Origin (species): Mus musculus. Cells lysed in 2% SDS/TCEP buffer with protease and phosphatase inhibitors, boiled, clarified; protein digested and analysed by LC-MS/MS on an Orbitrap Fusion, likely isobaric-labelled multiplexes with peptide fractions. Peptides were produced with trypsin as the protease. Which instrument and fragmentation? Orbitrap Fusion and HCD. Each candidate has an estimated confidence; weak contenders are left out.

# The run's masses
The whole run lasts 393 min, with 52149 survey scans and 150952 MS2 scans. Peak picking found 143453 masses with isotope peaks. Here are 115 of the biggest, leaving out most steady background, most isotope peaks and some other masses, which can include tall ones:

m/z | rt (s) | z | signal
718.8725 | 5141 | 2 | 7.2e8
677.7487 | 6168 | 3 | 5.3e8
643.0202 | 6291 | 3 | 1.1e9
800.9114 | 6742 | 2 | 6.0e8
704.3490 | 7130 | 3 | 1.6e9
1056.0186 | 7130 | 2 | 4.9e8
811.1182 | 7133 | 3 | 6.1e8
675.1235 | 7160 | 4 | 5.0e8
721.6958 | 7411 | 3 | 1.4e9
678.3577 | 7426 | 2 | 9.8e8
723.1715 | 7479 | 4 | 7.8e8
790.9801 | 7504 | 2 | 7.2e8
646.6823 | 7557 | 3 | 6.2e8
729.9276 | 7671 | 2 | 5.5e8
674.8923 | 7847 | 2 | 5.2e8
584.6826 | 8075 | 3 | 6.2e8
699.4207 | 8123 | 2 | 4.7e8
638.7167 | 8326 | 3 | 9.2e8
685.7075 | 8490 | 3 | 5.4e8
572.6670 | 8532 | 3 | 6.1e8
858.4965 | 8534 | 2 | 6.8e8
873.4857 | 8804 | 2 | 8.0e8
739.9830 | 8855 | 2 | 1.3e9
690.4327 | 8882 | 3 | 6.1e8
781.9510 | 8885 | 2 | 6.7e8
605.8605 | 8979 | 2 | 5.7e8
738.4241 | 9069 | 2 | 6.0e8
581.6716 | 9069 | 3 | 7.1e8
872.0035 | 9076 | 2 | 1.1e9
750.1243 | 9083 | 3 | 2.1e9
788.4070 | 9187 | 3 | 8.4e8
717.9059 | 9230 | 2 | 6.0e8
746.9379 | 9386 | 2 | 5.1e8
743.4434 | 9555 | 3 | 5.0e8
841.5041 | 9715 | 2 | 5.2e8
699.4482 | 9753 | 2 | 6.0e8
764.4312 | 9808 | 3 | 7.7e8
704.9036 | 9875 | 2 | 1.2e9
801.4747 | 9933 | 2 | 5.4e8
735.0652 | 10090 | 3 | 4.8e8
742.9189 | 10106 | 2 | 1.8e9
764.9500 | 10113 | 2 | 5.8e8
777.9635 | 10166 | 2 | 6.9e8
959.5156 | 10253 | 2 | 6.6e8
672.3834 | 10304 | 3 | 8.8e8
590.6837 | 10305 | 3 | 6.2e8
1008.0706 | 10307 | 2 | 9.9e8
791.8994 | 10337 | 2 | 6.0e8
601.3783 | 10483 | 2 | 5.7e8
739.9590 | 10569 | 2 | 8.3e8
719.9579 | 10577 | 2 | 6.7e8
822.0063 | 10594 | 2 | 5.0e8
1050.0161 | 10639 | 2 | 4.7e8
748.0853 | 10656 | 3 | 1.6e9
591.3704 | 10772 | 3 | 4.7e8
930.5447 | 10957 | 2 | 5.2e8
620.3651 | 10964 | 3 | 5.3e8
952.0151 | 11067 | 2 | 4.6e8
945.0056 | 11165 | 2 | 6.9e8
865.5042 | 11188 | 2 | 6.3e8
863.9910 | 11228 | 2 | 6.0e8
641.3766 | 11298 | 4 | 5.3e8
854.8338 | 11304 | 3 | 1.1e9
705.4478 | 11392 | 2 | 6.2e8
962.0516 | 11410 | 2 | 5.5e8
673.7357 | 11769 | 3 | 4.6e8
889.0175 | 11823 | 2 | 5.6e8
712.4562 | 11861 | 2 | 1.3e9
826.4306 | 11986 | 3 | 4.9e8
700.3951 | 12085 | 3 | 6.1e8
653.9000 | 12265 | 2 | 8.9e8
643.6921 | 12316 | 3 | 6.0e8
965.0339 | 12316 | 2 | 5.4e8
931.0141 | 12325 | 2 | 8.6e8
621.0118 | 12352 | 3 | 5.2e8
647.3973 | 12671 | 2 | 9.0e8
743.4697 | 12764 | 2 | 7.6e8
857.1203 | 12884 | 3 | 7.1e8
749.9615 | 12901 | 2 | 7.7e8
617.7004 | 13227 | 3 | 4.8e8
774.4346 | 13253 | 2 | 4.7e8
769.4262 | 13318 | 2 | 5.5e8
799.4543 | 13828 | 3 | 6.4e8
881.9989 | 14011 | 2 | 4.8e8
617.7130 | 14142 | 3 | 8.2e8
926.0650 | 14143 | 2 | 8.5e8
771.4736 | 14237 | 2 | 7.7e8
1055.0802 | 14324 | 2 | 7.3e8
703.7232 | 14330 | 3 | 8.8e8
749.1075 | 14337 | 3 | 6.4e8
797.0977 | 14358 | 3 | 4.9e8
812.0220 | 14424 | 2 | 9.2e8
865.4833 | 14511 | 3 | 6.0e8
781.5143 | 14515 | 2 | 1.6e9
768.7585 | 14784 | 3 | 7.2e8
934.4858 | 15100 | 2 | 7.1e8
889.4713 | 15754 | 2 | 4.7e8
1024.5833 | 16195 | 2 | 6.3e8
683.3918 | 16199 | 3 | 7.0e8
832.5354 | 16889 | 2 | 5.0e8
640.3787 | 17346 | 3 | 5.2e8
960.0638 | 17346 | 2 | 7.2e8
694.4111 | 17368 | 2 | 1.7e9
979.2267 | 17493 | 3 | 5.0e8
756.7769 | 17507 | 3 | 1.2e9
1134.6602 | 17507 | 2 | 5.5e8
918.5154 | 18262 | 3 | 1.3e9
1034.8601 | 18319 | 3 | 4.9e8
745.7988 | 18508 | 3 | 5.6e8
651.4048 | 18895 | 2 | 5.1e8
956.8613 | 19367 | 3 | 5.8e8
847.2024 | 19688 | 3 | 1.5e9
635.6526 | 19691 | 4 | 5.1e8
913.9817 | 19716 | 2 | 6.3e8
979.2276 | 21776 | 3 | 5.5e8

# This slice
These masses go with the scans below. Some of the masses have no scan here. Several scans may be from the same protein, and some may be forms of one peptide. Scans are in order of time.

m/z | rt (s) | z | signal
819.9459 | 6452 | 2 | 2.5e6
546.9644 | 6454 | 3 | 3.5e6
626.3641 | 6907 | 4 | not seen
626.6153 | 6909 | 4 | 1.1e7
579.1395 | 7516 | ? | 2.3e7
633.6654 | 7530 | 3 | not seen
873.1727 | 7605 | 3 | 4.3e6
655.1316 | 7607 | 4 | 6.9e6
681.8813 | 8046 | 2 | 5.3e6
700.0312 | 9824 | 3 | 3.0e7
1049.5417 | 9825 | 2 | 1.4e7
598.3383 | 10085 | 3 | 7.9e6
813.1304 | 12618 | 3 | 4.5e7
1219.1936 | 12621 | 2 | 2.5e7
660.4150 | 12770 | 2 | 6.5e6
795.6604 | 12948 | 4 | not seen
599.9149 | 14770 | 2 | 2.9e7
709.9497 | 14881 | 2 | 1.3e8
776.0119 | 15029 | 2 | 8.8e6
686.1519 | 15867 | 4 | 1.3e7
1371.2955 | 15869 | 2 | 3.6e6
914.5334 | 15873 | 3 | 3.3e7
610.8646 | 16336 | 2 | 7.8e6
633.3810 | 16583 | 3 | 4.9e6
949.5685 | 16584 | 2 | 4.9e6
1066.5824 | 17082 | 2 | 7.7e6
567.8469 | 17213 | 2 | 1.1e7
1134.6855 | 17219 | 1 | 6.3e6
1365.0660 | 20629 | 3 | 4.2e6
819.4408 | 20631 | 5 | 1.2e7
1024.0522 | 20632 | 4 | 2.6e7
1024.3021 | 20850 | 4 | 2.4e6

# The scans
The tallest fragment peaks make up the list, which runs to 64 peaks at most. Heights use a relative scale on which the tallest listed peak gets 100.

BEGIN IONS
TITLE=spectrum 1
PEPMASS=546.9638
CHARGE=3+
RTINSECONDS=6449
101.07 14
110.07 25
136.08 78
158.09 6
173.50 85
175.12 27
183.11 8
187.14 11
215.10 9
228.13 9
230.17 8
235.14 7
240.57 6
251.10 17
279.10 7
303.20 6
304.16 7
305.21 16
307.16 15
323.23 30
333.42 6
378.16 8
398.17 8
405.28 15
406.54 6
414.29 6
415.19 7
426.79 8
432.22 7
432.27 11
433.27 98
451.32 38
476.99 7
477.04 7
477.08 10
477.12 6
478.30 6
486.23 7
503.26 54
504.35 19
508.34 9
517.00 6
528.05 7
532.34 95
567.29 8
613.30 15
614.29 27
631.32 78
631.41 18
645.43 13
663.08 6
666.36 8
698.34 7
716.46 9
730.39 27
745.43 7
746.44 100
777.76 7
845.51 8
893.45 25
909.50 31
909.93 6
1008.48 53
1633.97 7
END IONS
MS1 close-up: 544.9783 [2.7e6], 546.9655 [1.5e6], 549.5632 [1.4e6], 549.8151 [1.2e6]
ID: [+304.2071]-QVVDYVQAQER - 99%
Source protein: Protein PML (Pml, Q60953)
Fragment ions:
m/z 101.07: imm(Q)
m/z 136.08: imm(Y)
m/z 158.09: y1-17
m/z 175.12: y1
m/z 215.10: int(VD)
m/z 228.13: int(VQ)
m/z 251.10: int(DY-28)
m/z 279.10: int(DY)
m/z 304.16: y2
m/z 305.21: cleaved tag
m/z 307.16: y5-18(2+)
m/z 378.16: int(VDY)
m/z 405.28: a1
m/z 415.19: y3-17
m/z 432.22: y3
m/z 433.27: b1
m/z 486.23: y4-17
m/z 503.26: y4
m/z 504.35: a2
m/z 532.34: b2
m/z 613.30: y5-18
m/z 614.29: y5-17
m/z 631.32: y5
m/z 631.41: b3
m/z 730.39: y6
m/z 746.44: b4
m/z 893.45: y7
m/z 909.50: b5
m/z 1008.48: y8
Further peaks fit a co-eluting peptide: [+304.2071]-QLVAEQVTYQR [z=3] - y4 567.29, b3 645.43, y5 666.36, b4 716.46, b5 845.51

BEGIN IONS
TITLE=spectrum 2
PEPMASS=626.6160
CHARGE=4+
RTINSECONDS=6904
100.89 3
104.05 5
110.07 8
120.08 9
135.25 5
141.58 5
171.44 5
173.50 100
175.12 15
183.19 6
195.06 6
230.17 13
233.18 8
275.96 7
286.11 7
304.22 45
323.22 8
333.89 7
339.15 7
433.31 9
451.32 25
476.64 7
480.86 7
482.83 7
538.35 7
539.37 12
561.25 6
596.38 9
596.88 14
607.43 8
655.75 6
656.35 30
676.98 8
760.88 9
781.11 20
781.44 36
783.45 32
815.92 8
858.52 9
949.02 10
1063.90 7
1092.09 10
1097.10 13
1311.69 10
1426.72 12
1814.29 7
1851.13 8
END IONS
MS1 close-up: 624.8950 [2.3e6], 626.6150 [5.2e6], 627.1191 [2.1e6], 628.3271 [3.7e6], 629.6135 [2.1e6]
ID: [+304.2071]-K[+304.2071]GVAIN[+0.9840]MVTEEDK[+304.2071]R - 75%
Source protein: Eukaryotic initiation factor 4A-I (Eif4a1, P60843), if the peptide is right
Fragment ions:
m/z 104.05: imm(M)
m/z 175.12: y1
m/z 304.22: y2(2+)
m/z 482.83: b4(2+)
m/z 539.37: b5(2+)
m/z 596.88: b6(2+)
m/z 607.43: y2
m/z 656.35: y8(2+)
m/z 949.02: b12(2+)
m/z 1311.69: y8
m/z 1426.72: y9

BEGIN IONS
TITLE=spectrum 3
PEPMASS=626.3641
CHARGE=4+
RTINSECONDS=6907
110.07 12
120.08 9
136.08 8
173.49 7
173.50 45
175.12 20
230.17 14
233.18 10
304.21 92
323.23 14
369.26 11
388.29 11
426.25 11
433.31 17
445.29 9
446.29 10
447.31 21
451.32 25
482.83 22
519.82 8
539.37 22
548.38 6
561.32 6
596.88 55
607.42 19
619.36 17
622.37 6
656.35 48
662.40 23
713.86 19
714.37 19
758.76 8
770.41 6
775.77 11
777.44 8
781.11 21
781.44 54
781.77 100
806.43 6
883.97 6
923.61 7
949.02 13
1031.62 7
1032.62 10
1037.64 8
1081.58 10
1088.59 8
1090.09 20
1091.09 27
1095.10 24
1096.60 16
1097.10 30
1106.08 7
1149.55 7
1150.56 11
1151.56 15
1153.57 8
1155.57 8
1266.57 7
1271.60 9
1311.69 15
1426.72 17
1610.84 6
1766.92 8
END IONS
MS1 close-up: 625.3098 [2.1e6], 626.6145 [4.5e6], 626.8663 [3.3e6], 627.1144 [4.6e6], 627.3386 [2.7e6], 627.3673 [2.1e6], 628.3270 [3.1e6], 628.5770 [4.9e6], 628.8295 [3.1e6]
ID: [+304.2071]-K[+304.2071]GVAINMVTEEDK[+304.2071]R - 90%
Source protein: Eukaryotic initiation factor 4A-I (Eif4a1, P60843)
Fragment ions:
m/z 175.12: y1
m/z 304.21: y2(2+)
m/z 369.26: b1(2+)
m/z 426.25: y4(2+)
m/z 447.31: b3(2+)
m/z 482.83: b4(2+)
m/z 539.37: b5(2+)
m/z 607.42: y2
m/z 656.35: y8(2+)
m/z 1081.58: y6
m/z 1311.69: y8

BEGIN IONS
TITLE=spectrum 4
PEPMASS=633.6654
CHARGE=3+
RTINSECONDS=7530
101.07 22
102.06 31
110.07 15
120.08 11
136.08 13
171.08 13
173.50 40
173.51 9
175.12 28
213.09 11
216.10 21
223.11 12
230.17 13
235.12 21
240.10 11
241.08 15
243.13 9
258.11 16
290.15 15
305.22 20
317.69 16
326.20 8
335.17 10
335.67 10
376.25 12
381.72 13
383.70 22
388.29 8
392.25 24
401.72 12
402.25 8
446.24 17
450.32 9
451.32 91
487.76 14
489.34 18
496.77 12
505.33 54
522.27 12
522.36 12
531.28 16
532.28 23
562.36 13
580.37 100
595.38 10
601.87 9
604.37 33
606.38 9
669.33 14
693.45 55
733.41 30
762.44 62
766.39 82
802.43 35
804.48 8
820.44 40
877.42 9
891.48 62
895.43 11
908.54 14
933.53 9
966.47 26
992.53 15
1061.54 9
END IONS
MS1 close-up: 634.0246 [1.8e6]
ID: [+304.2071]-ALDESLAEPHLEDR - 99%
Source protein: Protein PML (Pml, Q60953)
Fragment ions:
m/z 102.06: imm(E)
m/z 110.07: imm(H)
m/z 175.12: y1
m/z 290.15: y2
m/z 305.22: cleaved tag
m/z 335.17: y5(2+)
m/z 376.25: b1
m/z 383.70: y6(2+)
m/z 489.34: b2
m/z 531.28: y9-18(2+)
m/z 532.28: y4
m/z 604.37: b3
m/z 669.33: y5
m/z 733.41: b4
m/z 766.39: y6
m/z 802.43: b5-18
m/z 820.44: b5
m/z 877.42: y7-18
m/z 895.43: y7
m/z 933.53: b6
m/z 966.47: y8
m/z 1061.54: y9-18
Further peaks fit a co-eluting peptide: [+304.2071]-SLEQETSQLEK[+304.2071] [z=3] - y1 451.32, b2 505.33, y2 580.37, y3 693.45, b4 762.44, b5 891.48, y5 908.54, b6 992.53

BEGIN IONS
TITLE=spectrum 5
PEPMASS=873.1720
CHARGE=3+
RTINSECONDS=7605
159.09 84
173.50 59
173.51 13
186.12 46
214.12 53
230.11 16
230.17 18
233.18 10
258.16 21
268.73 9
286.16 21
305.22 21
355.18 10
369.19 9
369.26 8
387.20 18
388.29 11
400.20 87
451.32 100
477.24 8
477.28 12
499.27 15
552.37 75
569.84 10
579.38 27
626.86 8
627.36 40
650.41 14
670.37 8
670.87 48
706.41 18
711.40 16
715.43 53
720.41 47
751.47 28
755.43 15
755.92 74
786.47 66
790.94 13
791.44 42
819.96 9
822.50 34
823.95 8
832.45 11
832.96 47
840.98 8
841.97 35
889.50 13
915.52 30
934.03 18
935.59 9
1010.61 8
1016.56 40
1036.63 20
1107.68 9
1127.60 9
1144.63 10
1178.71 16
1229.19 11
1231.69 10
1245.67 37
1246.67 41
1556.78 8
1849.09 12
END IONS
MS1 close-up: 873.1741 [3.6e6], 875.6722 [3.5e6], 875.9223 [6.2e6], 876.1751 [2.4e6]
ID: [+304.2071]-K[+304.2071]GSEQDSVAATLATAQK[+304.2071] - 99%
Source protein: Coiled-coil and C2 domain-containing protein 1B (Cc2d1b, Q8BRN9)
Fragment ions:
m/z 305.22: cleaved tag
m/z 369.26: b1(2+)
m/z 451.32: y1
m/z 569.84: b5(2+)
m/z 579.38: y2
m/z 627.36: b6(2+)
m/z 650.41: y3
m/z 670.87: b7(2+)
m/z 711.40: b8-18(2+)
m/z 720.41: b8(2+)
m/z 751.47: y4
m/z 755.92: b9(2+)
m/z 791.44: b10(2+)
m/z 822.50: y5
m/z 832.96: b11-18(2+)
m/z 841.97: b11(2+)
m/z 889.50: b12-18(2+)
m/z 934.03: b13(2+)
m/z 935.59: y6
m/z 1036.63: y7
m/z 1107.68: y8
m/z 1178.71: y9

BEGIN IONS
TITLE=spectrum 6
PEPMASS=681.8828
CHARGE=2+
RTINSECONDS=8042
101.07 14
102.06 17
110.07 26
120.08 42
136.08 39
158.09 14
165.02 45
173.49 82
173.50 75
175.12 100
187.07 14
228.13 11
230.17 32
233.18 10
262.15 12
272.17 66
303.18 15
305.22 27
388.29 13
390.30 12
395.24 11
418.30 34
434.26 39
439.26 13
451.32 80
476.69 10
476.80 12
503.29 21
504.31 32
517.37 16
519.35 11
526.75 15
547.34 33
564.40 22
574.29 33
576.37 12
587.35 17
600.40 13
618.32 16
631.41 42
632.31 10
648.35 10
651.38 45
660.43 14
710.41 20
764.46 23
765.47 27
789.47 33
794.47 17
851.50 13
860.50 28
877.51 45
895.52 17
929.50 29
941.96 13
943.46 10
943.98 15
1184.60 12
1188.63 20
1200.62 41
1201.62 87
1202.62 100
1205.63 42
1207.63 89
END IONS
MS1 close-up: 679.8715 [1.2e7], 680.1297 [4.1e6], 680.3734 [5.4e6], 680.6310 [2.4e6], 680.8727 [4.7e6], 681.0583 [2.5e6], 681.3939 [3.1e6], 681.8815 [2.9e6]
ID: [+304.2071]-ELLEAVNDR - 98%
Source protein: Protein PML (Pml, Q60953)
Fragment ions:
m/z 102.06: imm(E)
m/z 158.09: y1-17
m/z 175.12: y1
m/z 305.22: cleaved tag
m/z 434.26: b1
m/z 519.35: a2
m/z 547.34: b2
m/z 574.29: y5
m/z 660.43: b3
m/z 789.47: b4
m/z 860.50: b5
m/z 929.50: y8
m/z 1188.63: b8

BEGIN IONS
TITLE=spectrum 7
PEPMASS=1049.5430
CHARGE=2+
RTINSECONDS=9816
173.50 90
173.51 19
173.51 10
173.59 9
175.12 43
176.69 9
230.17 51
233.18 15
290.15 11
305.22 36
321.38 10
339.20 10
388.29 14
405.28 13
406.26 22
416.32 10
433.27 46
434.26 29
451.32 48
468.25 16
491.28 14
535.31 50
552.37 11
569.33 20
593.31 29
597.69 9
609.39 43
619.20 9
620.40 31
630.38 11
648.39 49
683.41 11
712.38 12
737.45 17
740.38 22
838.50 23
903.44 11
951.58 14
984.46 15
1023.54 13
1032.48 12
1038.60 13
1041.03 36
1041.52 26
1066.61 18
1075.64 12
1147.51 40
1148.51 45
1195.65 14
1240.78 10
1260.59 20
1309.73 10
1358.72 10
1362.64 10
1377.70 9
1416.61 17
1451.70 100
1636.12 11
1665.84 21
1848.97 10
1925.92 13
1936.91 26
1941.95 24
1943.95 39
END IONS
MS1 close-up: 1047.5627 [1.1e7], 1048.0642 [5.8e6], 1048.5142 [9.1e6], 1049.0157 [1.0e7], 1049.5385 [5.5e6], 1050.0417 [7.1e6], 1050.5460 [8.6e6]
ID: [+304.2071]-QC[+57.0215]FYEDITQGTK[+304.2071] - 99%
Source protein: Transmembrane emp24 domain-containing protein 7 (Tmed7, D3YZZ5)
Fragment ions:
m/z 305.22: cleaved tag
m/z 405.28: a1
m/z 433.27: b1
m/z 451.32: y1
m/z 552.37: y2
m/z 593.31: b2
m/z 609.39: y3
m/z 712.38: a3
m/z 737.45: y4
m/z 740.38: b3
m/z 838.50: y5
m/z 903.44: b4
m/z 951.58: y6
m/z 1032.48: b5
m/z 1041.03: prec-17(2+)
m/z 1066.61: y7
m/z 1147.51: b6
m/z 1148.51: b6 isotope
m/z 1195.65: y8
m/z 1260.59: b7
m/z 1358.72: y9

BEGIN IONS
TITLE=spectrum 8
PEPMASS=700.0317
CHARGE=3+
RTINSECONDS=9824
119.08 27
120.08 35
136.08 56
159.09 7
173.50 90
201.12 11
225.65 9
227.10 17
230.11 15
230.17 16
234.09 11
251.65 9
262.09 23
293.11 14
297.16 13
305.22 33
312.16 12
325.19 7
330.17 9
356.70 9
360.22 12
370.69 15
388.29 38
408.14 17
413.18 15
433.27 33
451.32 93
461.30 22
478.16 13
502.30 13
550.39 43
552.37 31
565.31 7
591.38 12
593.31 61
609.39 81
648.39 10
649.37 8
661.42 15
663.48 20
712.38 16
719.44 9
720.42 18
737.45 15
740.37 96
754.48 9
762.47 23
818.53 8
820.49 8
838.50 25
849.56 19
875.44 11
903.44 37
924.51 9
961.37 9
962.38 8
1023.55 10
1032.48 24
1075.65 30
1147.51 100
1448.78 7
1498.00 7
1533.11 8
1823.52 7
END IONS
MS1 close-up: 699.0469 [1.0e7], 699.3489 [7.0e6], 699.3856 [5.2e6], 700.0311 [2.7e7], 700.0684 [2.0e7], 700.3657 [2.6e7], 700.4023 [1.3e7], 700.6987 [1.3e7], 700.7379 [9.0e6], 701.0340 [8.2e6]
The same neutral mass as scan 7, in a different charge state and at about the same time. Recurring here: that scan's b4, b5, b6, y1, y2, y3, y4 and y5.
ID: [+304.2071]-QC[+57.0215]FYEDITQGTK[+304.2071] - 99%
Source protein: Transmembrane emp24 domain-containing protein 7 (Tmed7, D3YZZ5)
Fragment ions:
m/z 120.08: imm(F)
m/z 136.08: imm(Y)
m/z 230.11: int(TQ)
m/z 293.11: int(YE)
m/z 305.22: cleaved tag
m/z 312.16: int(DIT-18)
m/z 330.17: int(DIT)
m/z 360.22: y4-18(2+)
m/z 408.14: int(YED)
m/z 433.27: b1
m/z 451.32: y1
m/z 552.37: y2
m/z 565.31: a2
m/z 591.38: y3-18
m/z 593.31: b2
m/z 609.39: y3
m/z 712.38: a3
m/z 719.44: y4-18
m/z 720.42: y4-17
m/z 737.45: y4
m/z 740.37: b3
m/z 820.49: y5-18
m/z 838.50: y5
m/z 875.44: a4
m/z 903.44: b4
m/z 1032.48: b5
m/z 1147.51: b6

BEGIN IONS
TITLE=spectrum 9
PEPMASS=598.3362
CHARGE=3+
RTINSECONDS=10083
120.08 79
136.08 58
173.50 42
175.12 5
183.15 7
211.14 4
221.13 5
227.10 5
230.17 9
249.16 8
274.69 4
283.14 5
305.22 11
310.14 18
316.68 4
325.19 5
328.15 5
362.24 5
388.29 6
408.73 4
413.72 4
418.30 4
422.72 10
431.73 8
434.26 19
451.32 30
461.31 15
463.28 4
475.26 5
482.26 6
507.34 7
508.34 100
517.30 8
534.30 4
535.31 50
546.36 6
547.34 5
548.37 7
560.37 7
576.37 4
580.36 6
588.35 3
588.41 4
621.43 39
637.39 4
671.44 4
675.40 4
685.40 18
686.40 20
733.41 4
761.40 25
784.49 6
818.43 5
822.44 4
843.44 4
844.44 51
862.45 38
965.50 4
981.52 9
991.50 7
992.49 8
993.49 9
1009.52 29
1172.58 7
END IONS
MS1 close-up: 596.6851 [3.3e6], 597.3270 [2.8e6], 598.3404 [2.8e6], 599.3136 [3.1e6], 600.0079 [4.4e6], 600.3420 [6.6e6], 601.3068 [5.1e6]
ID: [+304.2071]-ETPETFYIGK[+304.2071] - 99%
Source protein: Transcription elongation factor SPT6 (Supt6h, Q62383)
Fragment ions:
m/z 120.08: imm(F)
m/z 136.08: imm(Y)
m/z 227.10: int(PE)
m/z 305.22: cleaved tag
m/z 310.14: int(TPE-18)
m/z 328.15: int(TPE)
m/z 434.26: b1
m/z 451.32: y1
m/z 508.34: y2
m/z 517.30: b2-18
m/z 535.31: b2
m/z 621.43: y3
m/z 733.41: a4
m/z 761.40: b4
m/z 784.49: y4
m/z 844.44: b5-18
m/z 862.45: b5
m/z 981.52: a6
m/z 991.50: b6-18
m/z 1009.52: b6
m/z 1172.58: b7

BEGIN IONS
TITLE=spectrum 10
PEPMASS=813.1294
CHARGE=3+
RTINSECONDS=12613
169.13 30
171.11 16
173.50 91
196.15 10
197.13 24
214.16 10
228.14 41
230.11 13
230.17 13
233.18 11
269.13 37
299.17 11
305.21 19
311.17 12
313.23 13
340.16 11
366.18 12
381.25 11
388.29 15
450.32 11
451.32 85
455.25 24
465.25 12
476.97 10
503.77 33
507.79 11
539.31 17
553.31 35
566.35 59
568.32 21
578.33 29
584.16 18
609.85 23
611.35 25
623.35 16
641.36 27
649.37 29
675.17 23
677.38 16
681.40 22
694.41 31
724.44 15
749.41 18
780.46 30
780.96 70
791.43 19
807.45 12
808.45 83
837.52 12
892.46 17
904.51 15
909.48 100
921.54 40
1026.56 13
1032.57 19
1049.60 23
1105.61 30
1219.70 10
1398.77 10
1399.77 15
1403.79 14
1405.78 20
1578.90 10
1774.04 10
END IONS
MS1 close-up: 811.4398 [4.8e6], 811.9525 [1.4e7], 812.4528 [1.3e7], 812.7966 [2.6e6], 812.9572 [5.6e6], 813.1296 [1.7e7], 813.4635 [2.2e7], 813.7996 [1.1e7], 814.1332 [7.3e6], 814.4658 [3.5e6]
ID: LGGLTQAPGNPVLAVQINQDK[+304.2071] - 99%
Source protein: Splicing factor U2AF 65 kDa subunit (U2af2, P26369)
Fragment ions:
m/z 169.13: int(PV-28)
m/z 171.11: b2
m/z 197.13: int(PV)
m/z 228.14: b3
m/z 230.11: int(TQ)
m/z 269.13: int(PGN)
m/z 299.17: int(AVQ)
m/z 305.21: cleaved tag
m/z 311.17: int(NPV)
m/z 340.16: int(APGN)
m/z 366.18: int(PGNP)
m/z 381.25: int(PVLA)
m/z 451.32: y1
m/z 465.25: int(PGNPV)
m/z 566.35: y2
m/z 578.33: int(PGNPVL)
m/z 623.35: b7-18
m/z 641.36: b7
m/z 677.38: y3-17
m/z 694.41: y3
m/z 791.43: y4-17
m/z 807.45: prec-17(3+)
m/z 808.45: y4
m/z 892.46: b10-17
m/z 904.51: y5-17
m/z 909.48: b10
m/z 921.54: y5
m/z 1032.57: y6-17
m/z 1049.60: y6
m/z 1105.61: b12
m/z 1219.70: y8

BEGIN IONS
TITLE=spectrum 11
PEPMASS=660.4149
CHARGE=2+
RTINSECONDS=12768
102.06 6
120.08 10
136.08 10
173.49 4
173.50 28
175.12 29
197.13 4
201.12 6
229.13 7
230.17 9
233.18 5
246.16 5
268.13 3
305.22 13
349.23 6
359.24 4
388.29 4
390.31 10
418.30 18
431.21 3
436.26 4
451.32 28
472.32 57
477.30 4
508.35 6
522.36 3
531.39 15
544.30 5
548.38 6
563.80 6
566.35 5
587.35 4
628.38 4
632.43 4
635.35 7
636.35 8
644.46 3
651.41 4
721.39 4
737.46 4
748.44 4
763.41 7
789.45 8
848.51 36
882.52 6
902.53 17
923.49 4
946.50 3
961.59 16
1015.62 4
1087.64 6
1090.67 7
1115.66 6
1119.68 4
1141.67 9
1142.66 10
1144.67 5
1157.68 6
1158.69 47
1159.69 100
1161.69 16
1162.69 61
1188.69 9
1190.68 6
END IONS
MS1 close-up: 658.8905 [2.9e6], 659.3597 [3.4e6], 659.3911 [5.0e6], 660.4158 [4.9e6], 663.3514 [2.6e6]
ID: [+304.2071]-LITTDLLAR - 99%
Source protein: Eukaryotic initiation factor 4A-I (Eif4a1, P60843) (or a close relative)
Fragment ions:
m/z 175.12: y1
m/z 229.13: y2-17
m/z 246.16: y2
m/z 305.22: cleaved tag
m/z 359.24: y3
m/z 390.31: a1
m/z 418.30: b1
m/z 431.21: int(ITTD)
m/z 472.32: y4
m/z 531.39: b2
m/z 587.35: y5
m/z 632.43: b3
m/z 651.41: prec-18(2+)
m/z 789.45: y7
m/z 848.51: b5
m/z 902.53: y8
m/z 961.59: b6

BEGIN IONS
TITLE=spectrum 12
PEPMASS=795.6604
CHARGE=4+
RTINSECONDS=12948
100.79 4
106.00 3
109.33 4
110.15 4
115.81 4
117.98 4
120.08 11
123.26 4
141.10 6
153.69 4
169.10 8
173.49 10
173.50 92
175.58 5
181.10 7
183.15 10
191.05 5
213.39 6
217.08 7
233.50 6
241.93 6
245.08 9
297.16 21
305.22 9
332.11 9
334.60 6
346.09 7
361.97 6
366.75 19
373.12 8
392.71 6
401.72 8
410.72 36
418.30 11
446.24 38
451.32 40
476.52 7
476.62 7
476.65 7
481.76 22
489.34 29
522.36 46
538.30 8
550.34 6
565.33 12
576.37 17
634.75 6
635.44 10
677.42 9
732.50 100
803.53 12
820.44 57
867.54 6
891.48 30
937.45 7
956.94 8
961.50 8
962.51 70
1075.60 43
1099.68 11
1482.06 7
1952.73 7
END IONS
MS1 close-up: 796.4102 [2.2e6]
ID: [+304.2071]-LASEDAALVDDDEESDTPAQAPLAK[+304.2071] - 99%
Source protein: Coiled-coil and C2 domain-containing protein 1B (Cc2d1b, Q8BRN9)
Fragment ions:
m/z 141.10: int(PA-28)
m/z 169.10: int(PA)
m/z 217.08: int(SE)
m/z 245.08: int(ED)
m/z 297.16: int(PAQ)
m/z 305.22: cleaved tag
m/z 332.11: int(SED)
m/z 346.09: int(DDD)
m/z 366.75: y4(2+)
m/z 418.30: b1
m/z 451.32: y1
m/z 489.34: b2
m/z 522.36: y2
m/z 550.34: y8(2+)
m/z 576.37: b3
m/z 635.44: y3
m/z 732.50: y4
m/z 803.53: y5
m/z 820.44: b5
m/z 891.48: b6
m/z 962.51: b7
m/z 1075.60: b8
m/z 1099.68: y8

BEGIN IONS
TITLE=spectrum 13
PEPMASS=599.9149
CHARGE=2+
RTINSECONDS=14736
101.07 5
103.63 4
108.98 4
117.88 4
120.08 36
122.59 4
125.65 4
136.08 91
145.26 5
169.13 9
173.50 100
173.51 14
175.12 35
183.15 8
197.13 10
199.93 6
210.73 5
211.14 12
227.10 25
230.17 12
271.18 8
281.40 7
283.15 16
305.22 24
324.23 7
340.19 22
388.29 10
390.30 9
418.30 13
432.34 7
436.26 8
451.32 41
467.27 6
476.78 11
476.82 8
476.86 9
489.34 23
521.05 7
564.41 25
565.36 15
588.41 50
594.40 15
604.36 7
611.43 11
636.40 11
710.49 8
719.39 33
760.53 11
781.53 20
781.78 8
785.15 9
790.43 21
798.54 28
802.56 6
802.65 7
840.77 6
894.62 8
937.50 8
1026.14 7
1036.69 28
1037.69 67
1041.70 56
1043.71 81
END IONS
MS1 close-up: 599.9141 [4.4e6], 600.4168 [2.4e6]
ID: [+304.2071]-LAVLPLIR - 95%
Source protein: Protein PML (Pml, Q60953)
Fragment ions:
m/z 175.12: y1
m/z 271.18: y2-17
m/z 305.22: cleaved tag
m/z 390.30: a1
m/z 418.30: b1
m/z 489.34: b2
m/z 588.41: b3
m/z 594.40: y5-17
m/z 611.43: y5
m/z 710.49: y6
m/z 781.53: y7
m/z 798.54: b5

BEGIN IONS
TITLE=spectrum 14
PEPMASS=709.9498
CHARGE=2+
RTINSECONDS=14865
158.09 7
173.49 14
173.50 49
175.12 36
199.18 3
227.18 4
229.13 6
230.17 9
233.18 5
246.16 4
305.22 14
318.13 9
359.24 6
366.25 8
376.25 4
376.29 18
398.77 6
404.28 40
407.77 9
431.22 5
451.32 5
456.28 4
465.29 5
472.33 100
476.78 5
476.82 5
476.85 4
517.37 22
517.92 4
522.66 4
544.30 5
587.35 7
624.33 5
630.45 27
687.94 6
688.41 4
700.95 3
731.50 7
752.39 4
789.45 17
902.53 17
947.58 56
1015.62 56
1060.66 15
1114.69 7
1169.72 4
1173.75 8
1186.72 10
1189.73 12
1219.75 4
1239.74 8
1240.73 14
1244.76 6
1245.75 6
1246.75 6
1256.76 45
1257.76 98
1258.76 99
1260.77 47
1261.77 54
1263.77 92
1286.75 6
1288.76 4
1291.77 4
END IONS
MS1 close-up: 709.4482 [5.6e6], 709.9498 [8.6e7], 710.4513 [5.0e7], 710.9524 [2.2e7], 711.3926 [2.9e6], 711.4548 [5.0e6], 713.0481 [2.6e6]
Compared with scan 11, the neutral mass is about 99.07 Da heavier. The peaks in common include that scan's y1, y2, y3, y4, y5, y7 and y8. Shifted by that mass: scan 11's b1 to 517.37 (b2 here), b2 to 630.45 (b3 here), b3 to 731.50 (b4 here), b5 to 947.58 (b6 here), b6 to 1060.66 (b7 here).
ID: [+304.2071]-VLITTDLLAR - 99%
Source protein: Eukaryotic initiation factor 4A-I (Eif4a1, P60843) (or a close relative)
Fragment ions:
m/z 158.09: y1-17
m/z 175.12: y1
m/z 229.13: y2-17
m/z 246.16: y2
m/z 305.22: cleaved tag
m/z 318.13: int(TTD)
m/z 359.24: y3
m/z 376.29: a1
m/z 404.28: b1
m/z 431.22: int(ITTD)
m/z 472.33: y4
m/z 517.37: b2
m/z 587.35: y5
m/z 630.45: b3
m/z 700.95: prec-18(2+)
m/z 731.50: b4
m/z 789.45: y7
m/z 902.53: y8
m/z 947.58: b6
m/z 1015.62: y9
m/z 1060.66: b7
m/z 1173.75: b8

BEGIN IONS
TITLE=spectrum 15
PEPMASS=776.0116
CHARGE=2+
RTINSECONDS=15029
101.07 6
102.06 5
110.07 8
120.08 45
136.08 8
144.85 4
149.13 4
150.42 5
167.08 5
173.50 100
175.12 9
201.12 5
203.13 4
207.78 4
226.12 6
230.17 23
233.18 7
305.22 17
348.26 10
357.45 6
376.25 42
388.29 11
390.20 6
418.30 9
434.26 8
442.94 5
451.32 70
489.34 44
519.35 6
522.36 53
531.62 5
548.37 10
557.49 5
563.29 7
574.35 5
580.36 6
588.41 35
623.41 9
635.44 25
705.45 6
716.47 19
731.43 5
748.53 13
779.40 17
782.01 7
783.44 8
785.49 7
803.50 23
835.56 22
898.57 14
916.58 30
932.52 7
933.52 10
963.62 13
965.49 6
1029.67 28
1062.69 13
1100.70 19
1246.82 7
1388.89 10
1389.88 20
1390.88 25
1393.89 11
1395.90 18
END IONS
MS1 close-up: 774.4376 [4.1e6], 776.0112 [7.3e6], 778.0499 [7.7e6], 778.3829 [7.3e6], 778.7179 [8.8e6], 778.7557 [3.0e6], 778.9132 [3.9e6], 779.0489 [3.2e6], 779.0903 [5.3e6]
ID: [+304.2071]-ALVQSLLAK[+304.2071] - 99%
Source protein: ADP-ribosylhydrolase ARH3 (Adprs, Q8CG72)
Fragment ions:
m/z 101.07: imm(Q)
m/z 201.12: int(SL)
m/z 305.22: cleaved tag
m/z 348.26: a1
m/z 376.25: b1
m/z 451.32: y1
m/z 489.34: b2
m/z 522.36: y2
m/z 588.41: b3
m/z 635.44: y3
m/z 716.47: b4
m/z 748.53: y4
m/z 785.49: b5-18
m/z 803.50: b5
m/z 835.56: y5
m/z 898.57: b6-18
m/z 916.58: b6
m/z 963.62: y6
m/z 1029.67: b7
m/z 1062.69: y7
m/z 1100.70: b8

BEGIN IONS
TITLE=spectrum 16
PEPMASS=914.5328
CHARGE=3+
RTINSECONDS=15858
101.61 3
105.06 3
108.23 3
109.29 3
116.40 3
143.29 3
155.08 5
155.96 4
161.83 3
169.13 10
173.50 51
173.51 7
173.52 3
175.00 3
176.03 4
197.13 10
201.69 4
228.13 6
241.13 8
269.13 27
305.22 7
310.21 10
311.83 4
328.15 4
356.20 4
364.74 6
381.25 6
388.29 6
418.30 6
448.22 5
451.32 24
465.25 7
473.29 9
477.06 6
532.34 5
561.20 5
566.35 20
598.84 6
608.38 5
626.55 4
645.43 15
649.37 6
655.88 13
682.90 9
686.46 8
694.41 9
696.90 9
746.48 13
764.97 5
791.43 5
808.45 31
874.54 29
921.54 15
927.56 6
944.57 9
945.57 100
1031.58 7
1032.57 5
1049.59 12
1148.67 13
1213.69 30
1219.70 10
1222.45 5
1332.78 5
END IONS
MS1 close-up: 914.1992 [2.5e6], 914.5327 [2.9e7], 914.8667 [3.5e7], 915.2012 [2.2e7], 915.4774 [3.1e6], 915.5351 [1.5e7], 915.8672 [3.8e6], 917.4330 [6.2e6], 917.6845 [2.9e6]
Relative to scan 10, this peptide measures about 304.21 Da heavier. The peaks in common include that scan's y1, y2, y3, y4, y5, y6 and y8. Moved by the same mass: scan 10's b3 to 532.34, b7 to 945.57, b10 to 1213.69.
ID: [+304.2071]-LGGLTQAPGNPVLAVQINQDK[+304.2071] - 99%
Source protein: Splicing factor U2AF 65 kDa subunit (U2af2, P26369)
Fragment ions:
m/z 155.08: int(PG)
m/z 169.13: int(PV-28)
m/z 197.13: int(PV)
m/z 228.13: int(VQ)
m/z 269.13: int(PGN)
m/z 305.22: cleaved tag
m/z 310.21: int(PVL)
m/z 356.20: int(QIN)
m/z 381.25: int(PVLA)
m/z 418.30: b1
m/z 451.32: y1
m/z 465.25: int(PGNPV)
m/z 532.34: b3
m/z 566.35: y2
m/z 608.38: int(PVLAVQ)
m/z 645.43: b4
m/z 694.41: y3
m/z 746.48: b5
m/z 764.97: y11(2+)
m/z 791.43: y4-17
m/z 808.45: y4
m/z 874.54: b6
m/z 921.54: y5
m/z 927.56: b7-18
m/z 945.57: b7
m/z 1031.58: y6-18
m/z 1032.57: y6-17
m/z 1049.59: y6
m/z 1148.67: y7
m/z 1213.69: b10
m/z 1219.70: y8
m/z 1332.78: y9

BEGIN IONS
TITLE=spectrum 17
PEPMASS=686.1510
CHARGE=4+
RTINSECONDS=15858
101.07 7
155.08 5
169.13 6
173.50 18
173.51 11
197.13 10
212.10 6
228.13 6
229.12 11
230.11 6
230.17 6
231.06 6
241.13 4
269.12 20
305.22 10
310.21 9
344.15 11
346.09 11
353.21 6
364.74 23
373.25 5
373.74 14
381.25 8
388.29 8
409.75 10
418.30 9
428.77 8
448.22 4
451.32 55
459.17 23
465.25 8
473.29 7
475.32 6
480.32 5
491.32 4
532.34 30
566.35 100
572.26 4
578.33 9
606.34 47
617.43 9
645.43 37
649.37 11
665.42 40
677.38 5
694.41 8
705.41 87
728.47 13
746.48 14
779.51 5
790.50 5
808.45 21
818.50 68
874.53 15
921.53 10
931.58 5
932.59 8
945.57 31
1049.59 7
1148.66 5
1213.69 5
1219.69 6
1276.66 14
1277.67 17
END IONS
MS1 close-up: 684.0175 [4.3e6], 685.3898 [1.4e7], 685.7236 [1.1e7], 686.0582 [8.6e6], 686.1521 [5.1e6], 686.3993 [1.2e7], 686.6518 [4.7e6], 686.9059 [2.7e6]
Same neutral mass as scan 16, at another charge and at about the same time. The peaks in common include that scan's y1, y2, y3, y4, y5, y6, y7 and y8.
ID: [+304.2071]-LGGLTQAPGNPVLAVQINQDK[+304.2071] - 99%
Source protein: Splicing factor U2AF 65 kDa subunit (U2af2, P26369)
Fragment ions:
m/z 101.07: imm(Q)
m/z 228.13: int(GGL)
m/z 269.12: int(PGN)
m/z 305.22: cleaved tag
m/z 310.21: int(PVL)
m/z 381.25: int(PVLA)
m/z 418.30: b1
m/z 451.32: y1
m/z 465.25: int(PGNPV)
m/z 475.32: b2
m/z 480.32: int(PVLAV)
m/z 532.34: b3
m/z 566.35: y2
m/z 578.33: int(PGNPVL)
m/z 617.43: a4
m/z 645.43: b4
m/z 677.38: y3-17
m/z 694.41: y3
m/z 728.47: b5-18
m/z 746.48: b5
m/z 808.45: y4
m/z 874.53: b6
m/z 921.53: y5
m/z 945.57: b7
m/z 1049.59: y6
m/z 1148.66: y7
m/z 1213.69: b10
m/z 1219.69: y8
Further peaks fit a co-eluting peptide: [+304.2071]-SVDVILDDDLVDK[+304.2071] [z=3] - b2 491.32, b3 606.34, y3 665.42, b4 705.41, b5 818.50, b6 931.58, b9 1276.66

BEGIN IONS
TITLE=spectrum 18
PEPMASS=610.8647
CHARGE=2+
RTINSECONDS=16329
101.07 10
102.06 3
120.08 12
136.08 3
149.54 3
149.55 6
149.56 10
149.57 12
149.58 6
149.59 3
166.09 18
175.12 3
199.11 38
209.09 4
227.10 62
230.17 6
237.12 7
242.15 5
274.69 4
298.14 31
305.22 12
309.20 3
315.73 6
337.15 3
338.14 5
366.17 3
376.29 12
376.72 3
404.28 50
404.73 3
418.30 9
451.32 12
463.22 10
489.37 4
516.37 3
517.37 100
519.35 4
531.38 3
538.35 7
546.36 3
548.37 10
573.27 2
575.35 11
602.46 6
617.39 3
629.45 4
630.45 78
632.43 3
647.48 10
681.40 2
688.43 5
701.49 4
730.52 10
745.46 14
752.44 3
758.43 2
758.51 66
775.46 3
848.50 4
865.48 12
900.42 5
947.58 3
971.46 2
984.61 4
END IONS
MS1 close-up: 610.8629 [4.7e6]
ID: [+304.2071]-VLIQPEAF - 99%
Source protein: Protein PML (Pml, Q60953)
Fragment ions:
m/z 101.07: imm(Q)
m/z 102.06: imm(E)
m/z 120.08: imm(F)
m/z 166.09: y1
m/z 199.11: int(PE-28)
m/z 209.09: int(PE-18)
m/z 227.10: int(PE)
m/z 237.12: y2
m/z 242.15: int(IQ)
m/z 298.14: int(PEA)
m/z 305.22: cleaved tag
m/z 366.17: y3
m/z 376.29: a1
m/z 404.28: b1
m/z 463.22: y4
m/z 489.37: a2
m/z 517.37: b2
m/z 573.27: y5-18
m/z 602.46: a3
m/z 630.45: b3
m/z 730.52: a4
m/z 758.51: b4
m/z 984.61: b6

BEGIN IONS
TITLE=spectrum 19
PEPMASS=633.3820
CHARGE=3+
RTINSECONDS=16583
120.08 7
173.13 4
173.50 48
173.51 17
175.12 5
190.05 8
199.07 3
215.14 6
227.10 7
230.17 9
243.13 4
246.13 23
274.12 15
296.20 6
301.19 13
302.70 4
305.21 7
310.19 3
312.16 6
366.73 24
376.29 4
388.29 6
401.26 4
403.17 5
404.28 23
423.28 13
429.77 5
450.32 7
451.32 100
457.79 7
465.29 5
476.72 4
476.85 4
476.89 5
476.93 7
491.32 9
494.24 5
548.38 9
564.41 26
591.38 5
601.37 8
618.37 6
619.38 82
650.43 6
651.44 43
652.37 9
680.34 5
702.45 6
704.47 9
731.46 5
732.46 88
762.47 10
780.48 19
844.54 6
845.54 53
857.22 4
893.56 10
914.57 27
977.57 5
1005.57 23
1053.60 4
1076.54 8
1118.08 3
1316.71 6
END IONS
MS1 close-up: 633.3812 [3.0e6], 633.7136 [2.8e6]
ID: [+304.2071]-VSQLLC[+57.0215]LESIK[+304.2071] - 99%
Source protein: ADP-ribosylation factor-like protein 6 (Arl6, O88848)
Fragment ions:
m/z 215.14: int(LE-28)
m/z 243.13: int(LE)
m/z 246.13: int(LC[+57.0215]-28)
m/z 274.12: int(LC[+57.0215])
m/z 305.21: cleaved tag
m/z 376.29: a1
m/z 403.17: int(C[+57.0215]LE)
m/z 404.28: b1
m/z 451.32: y1
m/z 491.32: b2
m/z 564.41: y2
m/z 591.38: a3
m/z 601.37: b3-18
m/z 619.38: b3
m/z 651.44: y3
m/z 704.47: a4
m/z 732.46: b4
m/z 762.47: y4-18
m/z 780.48: y4
m/z 845.54: b5
m/z 893.56: y5
m/z 977.57: a6
m/z 1005.57: b6
m/z 1053.60: y6

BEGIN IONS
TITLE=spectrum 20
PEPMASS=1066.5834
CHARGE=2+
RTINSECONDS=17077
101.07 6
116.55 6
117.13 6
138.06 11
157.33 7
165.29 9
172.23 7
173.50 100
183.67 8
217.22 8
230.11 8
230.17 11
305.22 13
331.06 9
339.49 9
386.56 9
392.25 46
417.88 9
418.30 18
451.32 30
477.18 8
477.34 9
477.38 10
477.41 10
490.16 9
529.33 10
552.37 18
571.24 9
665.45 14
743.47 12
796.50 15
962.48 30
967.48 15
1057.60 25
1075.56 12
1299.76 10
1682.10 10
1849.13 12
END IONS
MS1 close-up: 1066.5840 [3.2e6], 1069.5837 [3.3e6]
ID: [+304.2071]-SPNTEEIFNMLTK[+304.2071] - 99%
Source protein: Transcription elongation factor SPT6 (Supt6h, Q62383)
Fragment ions:
m/z 305.22: cleaved tag
m/z 392.25: b1
m/z 451.32: y1
m/z 552.37: y2
m/z 571.24: int(PNTEE)
m/z 665.45: y3
m/z 796.50: y4
m/z 962.48: b6
m/z 1057.60: y6
m/z 1075.56: b7

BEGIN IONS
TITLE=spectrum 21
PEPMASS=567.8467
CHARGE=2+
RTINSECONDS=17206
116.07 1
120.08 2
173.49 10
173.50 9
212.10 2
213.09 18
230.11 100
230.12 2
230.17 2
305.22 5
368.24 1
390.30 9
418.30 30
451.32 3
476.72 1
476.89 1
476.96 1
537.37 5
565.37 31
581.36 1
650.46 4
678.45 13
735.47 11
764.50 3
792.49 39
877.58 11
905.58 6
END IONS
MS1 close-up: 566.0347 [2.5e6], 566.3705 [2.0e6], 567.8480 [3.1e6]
ID: [+304.2071]-LFIGGLPN - 99%
Source protein: Splicing factor U2AF 65 kDa subunit (U2af2, P26369)
Fragment ions:
m/z 120.08: imm(F)
m/z 212.10: y2-18
m/z 213.09: y2-17
m/z 230.11: y2
m/z 305.22: cleaved tag
m/z 390.30: a1
m/z 418.30: b1
m/z 537.37: a2
m/z 565.37: b2
m/z 650.46: a3
m/z 678.45: b3
m/z 735.47: b4
m/z 764.50: a5
m/z 792.49: b5
m/z 877.58: a6
m/z 905.58: b6

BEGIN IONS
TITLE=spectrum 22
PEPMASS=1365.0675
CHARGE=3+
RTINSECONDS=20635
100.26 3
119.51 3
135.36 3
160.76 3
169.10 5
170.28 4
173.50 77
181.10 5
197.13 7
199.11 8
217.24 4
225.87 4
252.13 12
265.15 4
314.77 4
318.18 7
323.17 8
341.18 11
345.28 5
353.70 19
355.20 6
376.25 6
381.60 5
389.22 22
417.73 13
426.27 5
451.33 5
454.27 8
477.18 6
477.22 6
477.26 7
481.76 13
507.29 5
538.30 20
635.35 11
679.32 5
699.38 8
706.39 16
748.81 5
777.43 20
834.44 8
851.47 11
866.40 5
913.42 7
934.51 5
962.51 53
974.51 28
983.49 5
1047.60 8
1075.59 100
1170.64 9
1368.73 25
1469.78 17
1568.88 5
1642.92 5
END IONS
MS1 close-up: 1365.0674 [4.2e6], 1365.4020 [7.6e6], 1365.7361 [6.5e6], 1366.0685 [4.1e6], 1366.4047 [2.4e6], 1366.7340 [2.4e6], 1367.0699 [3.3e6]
ID: [+304.2071]-AMQAAGQIPATALLPTMTPDGLAVTPTPVPVVGSQMTR - 90%
Source protein: Splicing factor U2AF 65 kDa subunit (U2af2, P26369)
Fragment ions:
m/z 169.10: int(PA)
m/z 181.10: int(PT-18)
m/z 197.13: int(PV)
m/z 199.11: int(PT)
m/z 341.18: int(PATA)
m/z 376.25: b1
m/z 454.27: int(PATAL)
m/z 507.29: b2
m/z 635.35: b3
m/z 679.32: y6
m/z 706.39: b4
m/z 777.43: b5
m/z 834.44: b6
m/z 934.51: a7
m/z 962.51: b7
m/z 974.51: y9
m/z 1047.60: a8
m/z 1075.59: b8
m/z 1170.64: y11
m/z 1368.73: y13
m/z 1469.78: y14

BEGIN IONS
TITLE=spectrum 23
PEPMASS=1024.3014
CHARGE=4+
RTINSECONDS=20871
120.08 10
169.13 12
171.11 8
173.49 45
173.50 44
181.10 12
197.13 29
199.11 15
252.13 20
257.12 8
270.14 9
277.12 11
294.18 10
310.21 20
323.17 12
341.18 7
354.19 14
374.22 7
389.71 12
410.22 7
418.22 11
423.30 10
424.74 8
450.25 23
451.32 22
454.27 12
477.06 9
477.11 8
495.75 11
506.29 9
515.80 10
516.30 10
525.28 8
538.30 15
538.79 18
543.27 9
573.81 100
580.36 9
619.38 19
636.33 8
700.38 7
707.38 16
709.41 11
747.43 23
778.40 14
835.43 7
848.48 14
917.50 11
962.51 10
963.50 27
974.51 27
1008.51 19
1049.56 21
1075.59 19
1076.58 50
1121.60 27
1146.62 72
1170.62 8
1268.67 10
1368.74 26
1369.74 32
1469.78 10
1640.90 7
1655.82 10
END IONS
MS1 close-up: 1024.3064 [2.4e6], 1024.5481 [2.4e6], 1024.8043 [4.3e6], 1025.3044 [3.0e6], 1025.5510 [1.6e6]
Compared with scan 22, the neutral mass is about 1.00 Da heavier. The peaks in common include that scan's y9, y11, y13 and y14. Moved by the same mass: that scan's b4 to 707.38, b6 to 835.43, b7 to 963.50, b8 to 1076.58.
ID: [+304.2071]-AMQ[+0.9840]AAGQIPATALLPTMTPDGLAVTPTPVPVVGSQMTR - 85%
Source protein: Splicing factor U2AF 65 kDa subunit (U2af2, P26369)
Fragment ions:
m/z 636.33: b3
m/z 707.38: b4
m/z 778.40: b5
m/z 835.43: b6
m/z 963.50: b7
m/z 974.51: y9
m/z 1076.58: b8
m/z 1170.62: y11
m/z 1368.74: y13
m/z 1369.74: y13 isotope
m/z 1469.78: y14

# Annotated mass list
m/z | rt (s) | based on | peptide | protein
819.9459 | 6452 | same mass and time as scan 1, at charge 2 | [+304.2071]-QVVDYVQAQER | Pml
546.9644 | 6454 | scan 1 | [+304.2071]-QVVDYVQAQER | Pml
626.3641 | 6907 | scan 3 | [+304.2071]-K[+304.2071]GVAINMVTEEDK[+304.2071]R | Eif4a1
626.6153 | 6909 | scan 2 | [+304.2071]-K[+304.2071]GVAIN[+0.9840]MVTEEDK[+304.2071]R (uncertain) | Eif4a1, if the peptide is right
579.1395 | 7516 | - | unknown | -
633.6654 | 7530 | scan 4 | [+304.2071]-ALDESLAEPHLEDR | Pml
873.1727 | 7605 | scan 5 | [+304.2071]-K[+304.2071]GSEQDSVAATLATAQK[+304.2071] | Cc2d1b
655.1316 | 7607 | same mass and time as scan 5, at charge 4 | [+304.2071]-K[+304.2071]GSEQDSVAATLATAQK[+304.2071] | Cc2d1b
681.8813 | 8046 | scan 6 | [+304.2071]-ELLEAVNDR | Pml
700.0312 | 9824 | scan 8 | [+304.2071]-QC[+57.0215]FYEDITQGTK[+304.2071] | Tmed7
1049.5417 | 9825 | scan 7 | [+304.2071]-QC[+57.0215]FYEDITQGTK[+304.2071] | Tmed7
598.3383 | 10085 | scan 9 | [+304.2071]-ETPETFYIGK[+304.2071] | Supt6h
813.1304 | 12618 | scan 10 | LGGLTQAPGNPVLAVQINQDK[+304.2071] | U2af2
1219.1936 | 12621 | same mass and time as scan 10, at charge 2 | LGGLTQAPGNPVLAVQINQDK[+304.2071] | U2af2
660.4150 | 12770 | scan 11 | [+304.2071]-LITTDLLAR | Eif4a1 (or a close relative)
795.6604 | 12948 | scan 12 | [+304.2071]-LASEDAALVDDDEESDTPAQAPLAK[+304.2071] | Cc2d1b
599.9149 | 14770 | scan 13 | [+304.2071]-LAVLPLIR | Pml
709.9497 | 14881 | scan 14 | [+304.2071]-VLITTDLLAR | Eif4a1 (or a close relative)
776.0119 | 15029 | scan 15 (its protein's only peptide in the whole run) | [+304.2071]-ALVQSLLAK[+304.2071] | Adprs (rests on one peptide)
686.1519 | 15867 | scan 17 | [+304.2071]-LGGLTQAPGNPVLAVQINQDK[+304.2071] | U2af2
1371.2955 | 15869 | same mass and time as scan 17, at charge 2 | [+304.2071]-LGGLTQAPGNPVLAVQINQDK[+304.2071] | U2af2
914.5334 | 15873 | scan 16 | [+304.2071]-LGGLTQAPGNPVLAVQINQDK[+304.2071] | U2af2
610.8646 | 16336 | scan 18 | [+304.2071]-VLIQPEAF | Pml
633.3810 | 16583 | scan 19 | [+304.2071]-VSQLLC[+57.0215]LESIK[+304.2071] | Arl6
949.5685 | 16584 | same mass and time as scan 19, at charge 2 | [+304.2071]-VSQLLC[+57.0215]LESIK[+304.2071] | Arl6
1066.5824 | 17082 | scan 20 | [+304.2071]-SPNTEEIFNMLTK[+304.2071] | Supt6h
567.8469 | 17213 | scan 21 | [+304.2071]-LFIGGLPN | U2af2
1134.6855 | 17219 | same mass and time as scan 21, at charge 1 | [+304.2071]-LFIGGLPN | U2af2
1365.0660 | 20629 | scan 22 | [+304.2071]-AMQAAGQIPATALLPTMTPDGLAVTPTPVPVVGSQMTR | U2af2
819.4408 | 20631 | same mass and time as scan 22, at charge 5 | [+304.2071]-AMQAAGQIPATALLPTMTPDGLAVTPTPVPVVGSQMTR | U2af2
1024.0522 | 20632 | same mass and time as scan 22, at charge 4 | [+304.2071]-AMQAAGQIPATALLPTMTPDGLAVTPTPVPVVGSQMTR | U2af2
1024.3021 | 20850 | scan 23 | [+304.2071]-AMQ[+0.9840]AAGQIPATALLPTMTPDGLAVTPTPVPVVGSQMTR | U2af2

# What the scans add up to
- Scans 1, 4, 6, 13 and 18: 5 peptides of Protein PML (Pml, Q60953). These scans cover residues 289-308, 605-618, 648-655 and 717-724 of its 885 residues.
- Scans 3, 11 and 14: 3 peptides of Eukaryotic initiation factor 4A-I (Eif4a1, P60843). These scans cover residues 325-334 and 369-382 of its 406 residues. 2 of the peptides could also come from a close relative. Scan 2 may belong here too.
- Scans 5 and 12: 2 peptides of Coiled-coil and C2 domain-containing protein 1B (Cc2d1b, Q8BRN9). These scans cover residues 453-494 of its 848 residues.
- Scans 9 and 20: 2 peptides of Transcription elongation factor SPT6 (Supt6h, Q62383). These scans cover residues 1143-1165 of its 1726 residues.
- Scans 10, 16, 17, 21, 22 and 23: 3 peptides of Splicing factor U2AF 65 kDa subunit (U2af2, P26369). These scans cover residues 109-146, 175-195 and 261-268 of its 475 residues.